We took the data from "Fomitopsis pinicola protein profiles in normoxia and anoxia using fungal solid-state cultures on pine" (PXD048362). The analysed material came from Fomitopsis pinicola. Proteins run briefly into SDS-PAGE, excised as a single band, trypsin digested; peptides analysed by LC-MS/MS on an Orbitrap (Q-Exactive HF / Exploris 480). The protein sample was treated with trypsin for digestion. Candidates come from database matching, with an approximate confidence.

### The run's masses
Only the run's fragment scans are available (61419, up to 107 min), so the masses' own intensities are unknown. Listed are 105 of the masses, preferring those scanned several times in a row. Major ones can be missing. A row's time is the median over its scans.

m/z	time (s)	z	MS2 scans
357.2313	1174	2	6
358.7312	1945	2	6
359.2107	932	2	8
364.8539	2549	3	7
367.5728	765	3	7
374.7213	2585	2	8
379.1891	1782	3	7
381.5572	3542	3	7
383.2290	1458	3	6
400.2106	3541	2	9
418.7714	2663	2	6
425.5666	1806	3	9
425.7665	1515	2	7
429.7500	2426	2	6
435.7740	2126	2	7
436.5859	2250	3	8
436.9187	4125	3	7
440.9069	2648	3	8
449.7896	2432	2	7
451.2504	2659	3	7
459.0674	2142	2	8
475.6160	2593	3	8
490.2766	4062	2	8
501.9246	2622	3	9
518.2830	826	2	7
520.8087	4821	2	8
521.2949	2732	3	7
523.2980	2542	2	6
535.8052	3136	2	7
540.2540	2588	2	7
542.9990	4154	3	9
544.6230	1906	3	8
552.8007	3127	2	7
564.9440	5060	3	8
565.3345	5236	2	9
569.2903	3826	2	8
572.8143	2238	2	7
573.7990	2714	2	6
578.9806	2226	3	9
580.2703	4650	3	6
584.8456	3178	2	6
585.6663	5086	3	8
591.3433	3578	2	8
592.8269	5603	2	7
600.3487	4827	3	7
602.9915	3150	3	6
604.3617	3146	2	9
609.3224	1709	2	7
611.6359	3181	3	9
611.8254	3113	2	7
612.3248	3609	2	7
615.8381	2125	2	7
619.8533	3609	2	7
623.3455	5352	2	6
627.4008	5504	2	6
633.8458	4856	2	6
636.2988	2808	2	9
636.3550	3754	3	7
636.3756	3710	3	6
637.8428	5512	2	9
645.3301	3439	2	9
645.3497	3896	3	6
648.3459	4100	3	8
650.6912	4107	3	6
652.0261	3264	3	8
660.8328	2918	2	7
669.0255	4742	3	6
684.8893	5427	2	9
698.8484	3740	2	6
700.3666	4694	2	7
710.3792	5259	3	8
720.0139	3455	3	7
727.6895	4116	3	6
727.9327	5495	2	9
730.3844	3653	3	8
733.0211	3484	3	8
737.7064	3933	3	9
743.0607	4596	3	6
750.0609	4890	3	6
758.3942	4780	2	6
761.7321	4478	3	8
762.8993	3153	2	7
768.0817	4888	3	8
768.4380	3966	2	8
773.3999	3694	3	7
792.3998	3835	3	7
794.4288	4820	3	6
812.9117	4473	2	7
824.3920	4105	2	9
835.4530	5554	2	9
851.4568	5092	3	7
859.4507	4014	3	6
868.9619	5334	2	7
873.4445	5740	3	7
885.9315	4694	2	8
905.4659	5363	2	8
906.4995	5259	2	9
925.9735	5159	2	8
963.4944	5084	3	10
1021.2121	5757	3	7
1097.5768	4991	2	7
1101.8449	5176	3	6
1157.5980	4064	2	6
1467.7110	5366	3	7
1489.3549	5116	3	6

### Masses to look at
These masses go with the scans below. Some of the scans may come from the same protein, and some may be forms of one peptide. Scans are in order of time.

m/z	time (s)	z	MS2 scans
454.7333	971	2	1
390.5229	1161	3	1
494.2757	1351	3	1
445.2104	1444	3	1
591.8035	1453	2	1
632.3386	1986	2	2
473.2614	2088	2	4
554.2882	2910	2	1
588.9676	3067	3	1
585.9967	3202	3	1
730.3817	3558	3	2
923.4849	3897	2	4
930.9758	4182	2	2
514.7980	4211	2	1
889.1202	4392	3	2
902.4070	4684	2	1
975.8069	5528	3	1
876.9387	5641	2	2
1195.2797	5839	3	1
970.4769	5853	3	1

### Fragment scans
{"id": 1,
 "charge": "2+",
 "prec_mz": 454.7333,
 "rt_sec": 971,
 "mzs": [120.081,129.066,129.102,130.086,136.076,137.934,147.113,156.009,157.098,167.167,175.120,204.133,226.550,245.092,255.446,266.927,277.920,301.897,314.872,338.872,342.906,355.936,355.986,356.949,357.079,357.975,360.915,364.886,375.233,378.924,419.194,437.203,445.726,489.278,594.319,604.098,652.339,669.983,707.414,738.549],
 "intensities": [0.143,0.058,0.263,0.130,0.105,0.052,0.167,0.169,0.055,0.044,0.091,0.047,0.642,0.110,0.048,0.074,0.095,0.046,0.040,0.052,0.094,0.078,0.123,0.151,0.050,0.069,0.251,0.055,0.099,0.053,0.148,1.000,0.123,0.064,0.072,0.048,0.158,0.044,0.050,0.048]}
Peaks accounted for:
175.120 → y1
375.233 → y3
489.278 → y4
652.339 → y5
445.726 → precursor-H2O^2
136.076 → imm Y
Call: QQYNSLR
Chance of being right: 80%
Runners-up: none in contention
Protein: Pre-mRNA-processing factor 19 (FOMPIDRAFT_1157582, S8EJI4, Fomitopsis schrenkii), if the peptide is right

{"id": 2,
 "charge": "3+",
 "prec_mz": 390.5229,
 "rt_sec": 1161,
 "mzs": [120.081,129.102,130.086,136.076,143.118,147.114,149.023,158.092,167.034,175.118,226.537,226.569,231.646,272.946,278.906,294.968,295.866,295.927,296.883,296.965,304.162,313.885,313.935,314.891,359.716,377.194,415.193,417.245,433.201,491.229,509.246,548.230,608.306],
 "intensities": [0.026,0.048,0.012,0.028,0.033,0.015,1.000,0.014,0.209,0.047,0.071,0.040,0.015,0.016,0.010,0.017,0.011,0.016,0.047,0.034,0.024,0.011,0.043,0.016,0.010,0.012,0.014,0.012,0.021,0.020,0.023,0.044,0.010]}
Peaks accounted for:
175.118 → y1
304.162 → y2
433.201 → y3
548.230 → y4
509.246 → b6
158.092 → y1-NH3
415.193 → y3-H2O
491.229 → b6-H2O
Call: GGHGISLDEER
Chance of being right: 90%
Runners-up: none in contention
Protein: Uncharacterized protein (FOMPIDRAFT_1021710, S8EPL3, Fomitopsis schrenkii)

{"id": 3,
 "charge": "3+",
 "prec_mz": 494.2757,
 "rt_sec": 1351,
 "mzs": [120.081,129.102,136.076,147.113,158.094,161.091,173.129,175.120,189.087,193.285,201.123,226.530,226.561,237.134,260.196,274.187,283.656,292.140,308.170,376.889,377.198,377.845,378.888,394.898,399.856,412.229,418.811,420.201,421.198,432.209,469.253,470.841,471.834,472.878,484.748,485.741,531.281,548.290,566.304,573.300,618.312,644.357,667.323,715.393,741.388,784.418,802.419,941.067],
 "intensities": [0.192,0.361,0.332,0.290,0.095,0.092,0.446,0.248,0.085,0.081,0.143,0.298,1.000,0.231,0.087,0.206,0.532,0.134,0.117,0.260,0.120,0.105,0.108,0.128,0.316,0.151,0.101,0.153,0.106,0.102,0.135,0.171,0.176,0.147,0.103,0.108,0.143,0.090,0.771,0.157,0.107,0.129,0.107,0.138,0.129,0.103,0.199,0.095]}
Peaks accounted for:
147.113 → y1
412.229 → y3
469.253 → y4
566.304 → y5
283.656 → y5^2
189.087 → b2
432.209 → b4
531.281 → b5
644.357 → b6
715.393 → b7
802.419 → b8
129.102 → y1-H2O
784.418 → b8-H2O
161.091 → a2
292.140 → PGH internal
420.201 → PGHQ internal
Call: STDKVLASLPGHQK
Chance of being right: 99%
Runners-up: none in contention
Protein: Pre-mRNA-processing factor 19 (FOMPIDRAFT_1157582, S8EJI4, Fomitopsis schrenkii)

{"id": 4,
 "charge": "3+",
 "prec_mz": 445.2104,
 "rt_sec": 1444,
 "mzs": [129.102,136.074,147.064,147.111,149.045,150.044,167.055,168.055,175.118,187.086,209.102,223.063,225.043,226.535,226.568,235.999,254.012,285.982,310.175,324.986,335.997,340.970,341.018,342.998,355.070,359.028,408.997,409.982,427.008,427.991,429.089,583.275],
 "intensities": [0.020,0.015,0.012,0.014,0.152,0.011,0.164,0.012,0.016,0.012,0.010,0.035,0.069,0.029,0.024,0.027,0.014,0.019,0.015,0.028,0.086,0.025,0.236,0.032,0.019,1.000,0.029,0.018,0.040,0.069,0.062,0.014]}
Peaks accounted for:
147.111 → y1
310.175 → y2
583.275 → y5
129.102 → y1-H2O
136.074 → imm Y
Call: AWAHDAVSGEYK
Chance of being right: 90%
Runners-up: none in contention
Protein: Pre-mRNA-processing factor 19 (FOMPIDRAFT_1157582, S8EJI4, Fomitopsis schrenkii)

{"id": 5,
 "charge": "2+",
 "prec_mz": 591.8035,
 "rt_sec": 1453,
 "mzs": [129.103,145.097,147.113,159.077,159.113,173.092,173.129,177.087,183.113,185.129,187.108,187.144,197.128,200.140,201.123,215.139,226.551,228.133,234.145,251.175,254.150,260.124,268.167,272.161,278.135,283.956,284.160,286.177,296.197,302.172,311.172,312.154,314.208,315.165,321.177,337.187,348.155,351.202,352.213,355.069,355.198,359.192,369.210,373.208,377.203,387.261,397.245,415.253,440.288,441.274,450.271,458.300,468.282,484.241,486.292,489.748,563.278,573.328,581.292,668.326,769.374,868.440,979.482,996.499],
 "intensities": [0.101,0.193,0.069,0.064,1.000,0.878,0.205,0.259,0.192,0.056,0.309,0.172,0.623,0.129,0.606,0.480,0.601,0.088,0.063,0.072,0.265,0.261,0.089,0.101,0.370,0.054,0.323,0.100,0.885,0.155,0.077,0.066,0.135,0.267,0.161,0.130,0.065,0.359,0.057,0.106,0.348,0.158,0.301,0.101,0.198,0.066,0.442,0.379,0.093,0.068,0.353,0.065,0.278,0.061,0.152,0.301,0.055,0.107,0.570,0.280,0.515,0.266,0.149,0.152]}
Peaks accounted for:
147.113 → y1
234.145 → y2
321.177 → y3
484.241 → y4
581.292 → y5
668.326 → y6
769.374 → y7
868.440 → y8
996.499 → y9
187.108 → b2
315.165 → b3
129.103 → y1-H2O
563.278 → y5-H2O
979.482 → y9-NH3
489.748 → y9-H2O^2
159.113 → a2
348.155 → SPY internal
Call: SVQVTSPYSSK
Chance of being right: 99%
Runners-up: none in contention
Protein: Trehalase (FOMPIDRAFT_121769, S8E6J1, Fomitopsis schrenkii)

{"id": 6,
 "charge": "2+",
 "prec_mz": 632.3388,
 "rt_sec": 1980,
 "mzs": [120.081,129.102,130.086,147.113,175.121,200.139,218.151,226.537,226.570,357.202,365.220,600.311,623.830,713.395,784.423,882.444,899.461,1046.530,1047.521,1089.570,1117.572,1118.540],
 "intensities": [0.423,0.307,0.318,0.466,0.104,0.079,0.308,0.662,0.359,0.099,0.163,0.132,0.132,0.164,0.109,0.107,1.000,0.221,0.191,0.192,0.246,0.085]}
Peaks accounted for:
147.113 → y1
218.151 → y2
365.220 → y3
600.311 → b5
713.395 → b6
357.202 → b6^2
899.461 → b8
1046.530 → b9
1117.572 → b10
129.102 → y1-H2O
130.086 → y1-NH3
200.139 → y2-H2O
1089.570 → y10-H2O
623.830 → precursor-NH3^2
120.081 → imm F
Call: RSQEVLADFAK
Chance of being right: 99%
Runners-up: none in contention
Protein: Trehalase (FOMPIDRAFT_121769, S8E6J1, Fomitopsis schrenkii)

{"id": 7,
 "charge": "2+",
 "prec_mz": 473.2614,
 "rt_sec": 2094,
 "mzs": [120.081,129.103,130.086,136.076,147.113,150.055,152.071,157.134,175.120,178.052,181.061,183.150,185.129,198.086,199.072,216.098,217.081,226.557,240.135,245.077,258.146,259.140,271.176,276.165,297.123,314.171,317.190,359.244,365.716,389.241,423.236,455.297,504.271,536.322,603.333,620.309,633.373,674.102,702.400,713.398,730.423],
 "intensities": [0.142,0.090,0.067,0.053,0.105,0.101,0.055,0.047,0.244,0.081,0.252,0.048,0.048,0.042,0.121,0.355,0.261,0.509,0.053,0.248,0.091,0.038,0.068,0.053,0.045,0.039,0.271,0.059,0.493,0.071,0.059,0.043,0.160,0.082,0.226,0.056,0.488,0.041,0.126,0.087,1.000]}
Peaks accounted for:
175.120 → y1
276.165 → y2
423.236 → y3
536.322 → y4
633.373 → y5
317.190 → y5^2
730.423 → y6
365.716 → y6^2
216.098 → b2
259.140 → y2-NH3
713.398 → y6-NH3
198.086 → b2-H2O
199.072 → b2-NH3
120.081 → imm F
Call: SQPPLFTR
Chance of being right: 99%
Runners-up: none in contention
Protein: Trehalase (FOMPIDRAFT_121769, S8E6J1, Fomitopsis schrenkii)
Probably mixed in: DEVVDLEK/2 at m/z 473.74, with y1 147.113, b2 245.077, y3 389.241, y4 504.271, y5 603.333, y6 702.400

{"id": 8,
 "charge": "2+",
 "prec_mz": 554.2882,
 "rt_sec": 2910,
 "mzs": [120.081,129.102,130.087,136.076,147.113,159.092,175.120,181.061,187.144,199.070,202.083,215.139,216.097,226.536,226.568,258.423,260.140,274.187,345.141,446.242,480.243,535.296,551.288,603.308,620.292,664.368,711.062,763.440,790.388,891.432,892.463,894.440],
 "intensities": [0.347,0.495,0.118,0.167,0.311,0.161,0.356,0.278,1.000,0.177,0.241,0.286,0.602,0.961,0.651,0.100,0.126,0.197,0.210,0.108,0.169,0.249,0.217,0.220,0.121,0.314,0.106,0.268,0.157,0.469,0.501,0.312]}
Peaks accounted for:
147.113 → y1
480.243 → y4
551.288 → y5
664.368 → y6
763.440 → y7
892.463 → y8
216.097 → b2
345.141 → b3
129.102 → y1-H2O
130.087 → y1-NH3
199.070 → b2-NH3
120.081 → imm F
Call: SQEVLADFAK
Chance of being right: 99%
Runners-up: none in contention
Protein: Trehalase (FOMPIDRAFT_121769, S8E6J1, Fomitopsis schrenkii)

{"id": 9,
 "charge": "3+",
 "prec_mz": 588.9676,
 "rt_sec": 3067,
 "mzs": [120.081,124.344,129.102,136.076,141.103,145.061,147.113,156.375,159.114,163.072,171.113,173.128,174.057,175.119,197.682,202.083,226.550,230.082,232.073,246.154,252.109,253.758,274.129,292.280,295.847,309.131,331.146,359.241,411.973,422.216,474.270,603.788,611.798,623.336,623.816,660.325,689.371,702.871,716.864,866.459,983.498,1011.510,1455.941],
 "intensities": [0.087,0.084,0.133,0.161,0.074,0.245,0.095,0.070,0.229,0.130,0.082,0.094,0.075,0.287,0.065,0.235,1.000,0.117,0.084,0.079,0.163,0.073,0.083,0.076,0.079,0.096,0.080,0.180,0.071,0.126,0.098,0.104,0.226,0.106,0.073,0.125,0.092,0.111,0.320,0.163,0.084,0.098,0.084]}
Peaks accounted for:
163.072 → y2
252.109 → b3
309.131 → b4
422.216 → b5
611.798 → b12^2
660.325 → b13^2
716.864 → b14^2
145.061 → y2-H2O
202.083 → y3-H2O
1011.510 → y10-NH3
Call: GGHGISLDEERAPLIGSG
Chance of being right: 90%
Runners-up: none in contention
Protein: Uncharacterized protein (FOMPIDRAFT_1021710, S8EPL3, Fomitopsis schrenkii)

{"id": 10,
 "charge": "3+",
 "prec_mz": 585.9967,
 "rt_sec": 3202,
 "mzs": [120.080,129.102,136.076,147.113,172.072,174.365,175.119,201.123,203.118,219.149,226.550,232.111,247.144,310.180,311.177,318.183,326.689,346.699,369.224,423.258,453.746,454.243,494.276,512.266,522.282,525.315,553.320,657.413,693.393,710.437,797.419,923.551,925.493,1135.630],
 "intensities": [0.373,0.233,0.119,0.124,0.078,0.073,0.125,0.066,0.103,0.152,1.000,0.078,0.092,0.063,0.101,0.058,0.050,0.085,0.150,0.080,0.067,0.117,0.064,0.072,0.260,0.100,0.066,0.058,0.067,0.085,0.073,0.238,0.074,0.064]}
Peaks accounted for:
147.113 → y1
310.180 → y2
423.258 → y3
1135.630 → y10
522.282 → b4
311.177 → b5^2
346.699 → b6^2
453.746 → b8^2
129.102 → y1-H2O
120.080 → b2-NH3^2
136.076 → imm Y
Call: VREHVAVDLNSILYK
Chance of being right: 99%
Runners-up: none in contention
Protein: Trehalase (FOMPIDRAFT_121769, S8E6J1, Fomitopsis schrenkii)

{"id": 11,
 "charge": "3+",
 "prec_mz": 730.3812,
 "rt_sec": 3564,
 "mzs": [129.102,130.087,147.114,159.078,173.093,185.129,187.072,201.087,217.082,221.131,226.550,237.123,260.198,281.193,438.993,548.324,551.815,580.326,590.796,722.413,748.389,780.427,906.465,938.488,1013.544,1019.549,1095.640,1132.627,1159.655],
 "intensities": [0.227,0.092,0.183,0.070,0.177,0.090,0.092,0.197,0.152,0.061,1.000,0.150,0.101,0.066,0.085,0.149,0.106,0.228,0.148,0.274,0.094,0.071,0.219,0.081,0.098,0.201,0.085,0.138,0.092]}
Peaks accounted for:
748.389 → y7
906.465 → y9
1019.549 → y10
1132.627 → y11
722.413 → y14^2
938.488 → y18^2
201.087 → b2
173.093 → a2
Call: EAISESEPTLLLSASADKTAR
Chance of being right: 90%
Runners-up: none in contention
Protein: Pre-mRNA-processing factor 19 (FOMPIDRAFT_1157582, S8EJI4, Fomitopsis schrenkii)

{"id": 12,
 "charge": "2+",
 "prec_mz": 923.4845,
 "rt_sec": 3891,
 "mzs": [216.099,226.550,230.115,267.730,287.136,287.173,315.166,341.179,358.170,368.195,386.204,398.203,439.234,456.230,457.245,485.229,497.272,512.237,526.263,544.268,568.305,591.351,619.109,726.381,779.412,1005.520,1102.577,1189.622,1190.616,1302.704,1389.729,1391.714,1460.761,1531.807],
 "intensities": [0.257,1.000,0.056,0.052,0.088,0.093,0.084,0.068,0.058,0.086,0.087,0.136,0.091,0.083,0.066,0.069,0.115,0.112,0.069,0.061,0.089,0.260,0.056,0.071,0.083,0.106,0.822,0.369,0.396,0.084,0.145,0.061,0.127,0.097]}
Peaks accounted for:
591.351 → y5
1005.520 → y9
1102.577 → y10
1189.622 → y11
1302.704 → y12
1389.729 → y13
1460.761 → y14
1531.807 → y15
216.099 → b3
315.166 → b4
386.204 → b5
457.245 → b6
544.268 → b7
368.195 → b5-H2O
439.234 → b6-H2O
526.263 → b7-H2O
726.381 → b9-H2O
287.173 → a4
230.115 → AAS internal
512.237 → PPEST internal
1190.616 → y11 M+1
Call: SGAVAASLSPPESTPFTVK
Chance of being right: 99%
Runners-up: none in contention
Protein: Pre-mRNA-processing factor 19 (FOMPIDRAFT_1157582, S8EJI4, Fomitopsis schrenkii)

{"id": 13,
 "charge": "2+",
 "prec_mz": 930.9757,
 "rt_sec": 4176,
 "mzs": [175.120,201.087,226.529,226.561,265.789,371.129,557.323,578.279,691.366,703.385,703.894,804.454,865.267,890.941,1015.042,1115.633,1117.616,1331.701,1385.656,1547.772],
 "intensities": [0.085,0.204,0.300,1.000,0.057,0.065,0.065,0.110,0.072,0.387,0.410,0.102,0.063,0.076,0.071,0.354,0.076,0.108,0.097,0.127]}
Against scan 11, the neutral mass is about 328.18 Da lighter. Recurring here: that scan's b2. Moved by the same mass: scan 11's y9 to 578.279 (y6 here), y10 to 691.366 (y7 here), y11 to 804.454 (y8 here).
Peaks accounted for:
578.279 → y6
691.366 → y7
804.454 → y8
1115.633 → y11
1331.701 → y13
1547.772 → y15
201.087 → b2
Call: EAISESEPTLLLSASADK
Chance of being right: 90%
Runners-up: none in contention
Protein: Pre-mRNA-processing factor 19 (FOMPIDRAFT_1157582, S8EJI4, Fomitopsis schrenkii)

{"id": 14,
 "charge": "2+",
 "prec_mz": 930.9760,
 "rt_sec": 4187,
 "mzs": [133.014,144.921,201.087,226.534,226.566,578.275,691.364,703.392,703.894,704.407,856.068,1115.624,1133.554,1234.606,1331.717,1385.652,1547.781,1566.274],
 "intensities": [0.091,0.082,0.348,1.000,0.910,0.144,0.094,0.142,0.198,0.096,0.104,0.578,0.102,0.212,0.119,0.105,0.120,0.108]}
Same precursor as scan 13 and at about the same time. Recurring here: scan 13's b2, y6, y7, y11, y13 and y15.
Peaks accounted for:
578.275 → y6
691.364 → y7
1115.624 → y11
1331.717 → y13
1547.781 → y15
201.087 → b2
Call: EAISESEPTLLLSASADK
Chance of being right: 90%
Runners-up: none in contention
Protein: Pre-mRNA-processing factor 19 (FOMPIDRAFT_1157582, S8EJI4, Fomitopsis schrenkii)

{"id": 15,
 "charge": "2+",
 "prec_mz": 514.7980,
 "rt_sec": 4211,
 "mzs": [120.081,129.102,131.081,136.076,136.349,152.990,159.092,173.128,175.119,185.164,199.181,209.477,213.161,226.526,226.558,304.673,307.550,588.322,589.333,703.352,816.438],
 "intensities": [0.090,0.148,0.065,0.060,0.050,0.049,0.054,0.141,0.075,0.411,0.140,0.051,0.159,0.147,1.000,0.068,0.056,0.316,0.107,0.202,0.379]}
Peaks accounted for:
175.119 → y1
588.322 → y5
703.352 → y6
816.438 → y7
213.161 → b2
185.164 → a2
159.092 → imm W
Call: VIIDGIGWR
Chance of being right: 90%
Runners-up: none in contention
Protein: Uncharacterized protein (FOMPIDRAFT_1021710, S8EPL3, Fomitopsis schrenkii)

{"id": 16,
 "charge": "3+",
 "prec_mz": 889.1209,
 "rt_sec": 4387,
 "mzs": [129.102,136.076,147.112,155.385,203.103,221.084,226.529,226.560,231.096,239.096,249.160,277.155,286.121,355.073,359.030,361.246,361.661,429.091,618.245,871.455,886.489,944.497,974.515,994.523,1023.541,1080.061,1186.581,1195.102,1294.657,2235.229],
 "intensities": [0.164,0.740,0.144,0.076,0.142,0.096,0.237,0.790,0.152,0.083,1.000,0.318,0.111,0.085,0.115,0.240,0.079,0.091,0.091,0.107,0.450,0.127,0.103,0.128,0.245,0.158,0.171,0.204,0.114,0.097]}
Peaks accounted for:
147.112 → y1
361.246 → y3
886.489 → y16^2
994.523 → y18^2
1080.061 → y20^2
1195.102 → y22^2
277.155 → b2
129.102 → y1-H2O
1186.581 → y22-NH3^2
249.160 → a2
203.103 → TE-CO internal
231.096 → TE internal
136.076 → imm Y
Call: YITENGTDPITGDKLEESDLITIK
Chance of being right: 90%
Runners-up: none in contention
Protein: Pre-mRNA-processing factor 19 (FOMPIDRAFT_1157582, S8EJI4, Fomitopsis schrenkii)

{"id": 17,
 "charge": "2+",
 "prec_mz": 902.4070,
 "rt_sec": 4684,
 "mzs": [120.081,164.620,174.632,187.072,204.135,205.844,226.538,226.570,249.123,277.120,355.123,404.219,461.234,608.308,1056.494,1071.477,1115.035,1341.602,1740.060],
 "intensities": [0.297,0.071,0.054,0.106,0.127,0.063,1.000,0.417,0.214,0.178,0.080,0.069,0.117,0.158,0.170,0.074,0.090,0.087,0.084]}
Peaks accounted for:
204.135 → y2
404.219 → y4
461.234 → y5
608.308 → y6
1056.494 → y10
277.120 → b2
249.123 → a2
120.081 → imm F
Call: FEEGGEVSDFVFGAEGK
Chance of being right: 90%
Runners-up: none in contention
Protein: Pre-mRNA-processing factor 19 (FOMPIDRAFT_1157582, S8EJI4, Fomitopsis schrenkii)

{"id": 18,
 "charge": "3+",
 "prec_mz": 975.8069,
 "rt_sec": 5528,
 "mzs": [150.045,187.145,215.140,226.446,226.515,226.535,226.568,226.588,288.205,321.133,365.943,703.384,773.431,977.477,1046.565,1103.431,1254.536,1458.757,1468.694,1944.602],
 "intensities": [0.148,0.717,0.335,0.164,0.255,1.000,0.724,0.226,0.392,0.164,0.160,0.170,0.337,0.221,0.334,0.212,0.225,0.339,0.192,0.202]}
Peaks accounted for:
288.205 → y2
773.431 → y6
1046.565 → y9
1458.757 → y13
215.140 → b2
187.145 → a2
Call: TLSFSENGYHM[+15.9949]LAPDSLSSVAIWDLR
Chance of being right: 60%
Runners-up: none in contention
Protein: Pre-mRNA-processing factor 19 (FOMPIDRAFT_1157582, S8EJI4, Fomitopsis schrenkii), if the peptide is right

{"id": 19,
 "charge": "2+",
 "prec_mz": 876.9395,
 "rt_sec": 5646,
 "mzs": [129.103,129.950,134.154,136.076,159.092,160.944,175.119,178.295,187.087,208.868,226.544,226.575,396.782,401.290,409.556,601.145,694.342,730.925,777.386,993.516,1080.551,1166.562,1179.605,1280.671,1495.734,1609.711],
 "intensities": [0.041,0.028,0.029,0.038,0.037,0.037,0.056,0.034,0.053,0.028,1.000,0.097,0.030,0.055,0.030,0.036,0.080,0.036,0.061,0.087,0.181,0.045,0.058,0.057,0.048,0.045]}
Peaks accounted for:
175.119 → y1
401.290 → y3
993.516 → y8
1080.551 → y9
1179.605 → y10
1280.671 → y11
1495.734 → y13
136.076 → imm Y
159.092 → imm W
Call: AWSQTVSGYWADLIR
Chance of being right: 99%
Runners-up: none in contention
Protein: Trehalase (FOMPIDRAFT_121769, S8E6J1, Fomitopsis schrenkii)

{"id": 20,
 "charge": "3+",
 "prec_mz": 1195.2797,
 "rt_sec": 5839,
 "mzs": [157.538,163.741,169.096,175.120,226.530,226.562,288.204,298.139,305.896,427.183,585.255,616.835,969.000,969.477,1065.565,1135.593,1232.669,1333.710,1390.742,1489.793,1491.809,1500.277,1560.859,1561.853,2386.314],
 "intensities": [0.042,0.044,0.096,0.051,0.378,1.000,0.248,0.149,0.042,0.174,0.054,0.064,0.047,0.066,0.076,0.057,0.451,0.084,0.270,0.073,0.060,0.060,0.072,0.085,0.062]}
Peaks accounted for:
175.120 → y1
288.204 → y2
1135.593 → y10
1232.669 → y11
616.835 → y11^2
1333.710 → y12
1390.742 → y13
1489.793 → y14
1560.859 → y15
1500.277 → y29^2
585.255 → b6
1491.809 → y29-NH3^2
169.096 → AP internal
298.139 → PAE internal
427.183 → PAEE internal
1561.853 → y15 M+1
Call: SAPAEESFTSLAVHPDGTLLAVGTPASTVQVFDIR
Chance of being right: 90%
Runners-up: none in contention
Protein: Pre-mRNA-processing factor 19 (FOMPIDRAFT_1157582, S8EJI4, Fomitopsis schrenkii)

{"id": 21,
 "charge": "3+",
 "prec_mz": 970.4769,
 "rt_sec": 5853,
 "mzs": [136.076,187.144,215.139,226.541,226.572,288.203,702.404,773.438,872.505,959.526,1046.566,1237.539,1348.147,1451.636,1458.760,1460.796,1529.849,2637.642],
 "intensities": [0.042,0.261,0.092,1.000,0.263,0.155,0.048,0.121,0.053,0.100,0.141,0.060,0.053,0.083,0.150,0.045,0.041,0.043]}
Peaks accounted for:
288.203 → y2
702.404 → y5
773.438 → y6
872.505 → y7
959.526 → y8
1046.566 → y9
1458.760 → y13
1348.147 → y24^2
215.139 → b2
1451.636 → b13
187.144 → a2
136.076 → imm Y
Call: TLSFSENGYHMLAPDSLSSVAIWDLR
Chance of being right: 90%
Runners-up: none in contention
Protein: Pre-mRNA-processing factor 19 (FOMPIDRAFT_1157582, S8EJI4, Fomitopsis schrenkii)

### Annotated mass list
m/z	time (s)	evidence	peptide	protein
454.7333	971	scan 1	QQYNSLR (uncertain)	Pre-mRNA-processing factor 19 (S8EJI4), if the peptide is right
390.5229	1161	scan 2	GGHGISLDEER	Uncharacterized protein (S8EPL3)
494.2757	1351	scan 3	STDKVLASLPGHQK	Pre-mRNA-processing factor 19 (S8EJI4)
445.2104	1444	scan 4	AWAHDAVSGEYK	Pre-mRNA-processing factor 19 (S8EJI4)
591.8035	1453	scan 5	SVQVTSPYSSK	Trehalase (S8E6J1)
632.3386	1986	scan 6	RSQEVLADFAK	Trehalase (S8E6J1)
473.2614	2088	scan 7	SQPPLFTR	Trehalase (S8E6J1)
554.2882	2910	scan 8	SQEVLADFAK	Trehalase (S8E6J1)
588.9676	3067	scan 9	GGHGISLDEERAPLIGSG	Uncharacterized protein (S8EPL3)
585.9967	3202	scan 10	VREHVAVDLNSILYK	Trehalase (S8E6J1)
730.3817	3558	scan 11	EAISESEPTLLLSASADKTAR	Pre-mRNA-processing factor 19 (S8EJI4)
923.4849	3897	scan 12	SGAVAASLSPPESTPFTVK	Pre-mRNA-processing factor 19 (S8EJI4)
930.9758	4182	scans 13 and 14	EAISESEPTLLLSASADK	Pre-mRNA-processing factor 19 (S8EJI4)
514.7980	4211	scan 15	VIIDGIGWR	Uncharacterized protein (S8EPL3)
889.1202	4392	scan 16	YITENGTDPITGDKLEESDLITIK	Pre-mRNA-processing factor 19 (S8EJI4)
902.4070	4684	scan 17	FEEGGEVSDFVFGAEGK	Pre-mRNA-processing factor 19 (S8EJI4)
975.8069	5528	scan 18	TLSFSENGYHM[+15.9949]LAPDSLSSVAIWDLR (uncertain)	Pre-mRNA-processing factor 19 (S8EJI4), if the peptide is right
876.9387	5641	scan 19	AWSQTVSGYWADLIR	Trehalase (S8E6J1)
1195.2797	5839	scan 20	SAPAEESFTSLAVHPDGTLLAVGTPASTVQVFDIR	Pre-mRNA-processing factor 19 (S8EJI4)
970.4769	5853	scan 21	TLSFSENGYHMLAPDSLSSVAIWDLR	Pre-mRNA-processing factor 19 (S8EJI4)

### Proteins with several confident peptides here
- Scans 2, 9 and 15: 3 peptides of Uncharacterized protein (FOMPIDRAFT_1021710, S8EPL3, Fomitopsis schrenkii). These scans cover residues 79-87 and 257-274 of its 274 residues.
- Scans 3, 4, 11, 12, 13, 14, 16, 17, 20 and 21: 9 peptides of Pre-mRNA-processing factor 19 (FOMPIDRAFT_1157582, S8EJI4, Fomitopsis schrenkii). These scans cover residues 32-55, 243-256, 265-297, 344-423 and 473-489 of its 506 residues. Scans 1 and 18 may belong here too.
- Scans 5, 6, 7, 8, 10 and 19: 6 peptides of Trehalase (FOMPIDRAFT_121769, S8E6J1, Fomitopsis schrenkii). These scans cover residues 99-109, 164-178, 266-273, 307-317 and 398-412 of its 756 residues.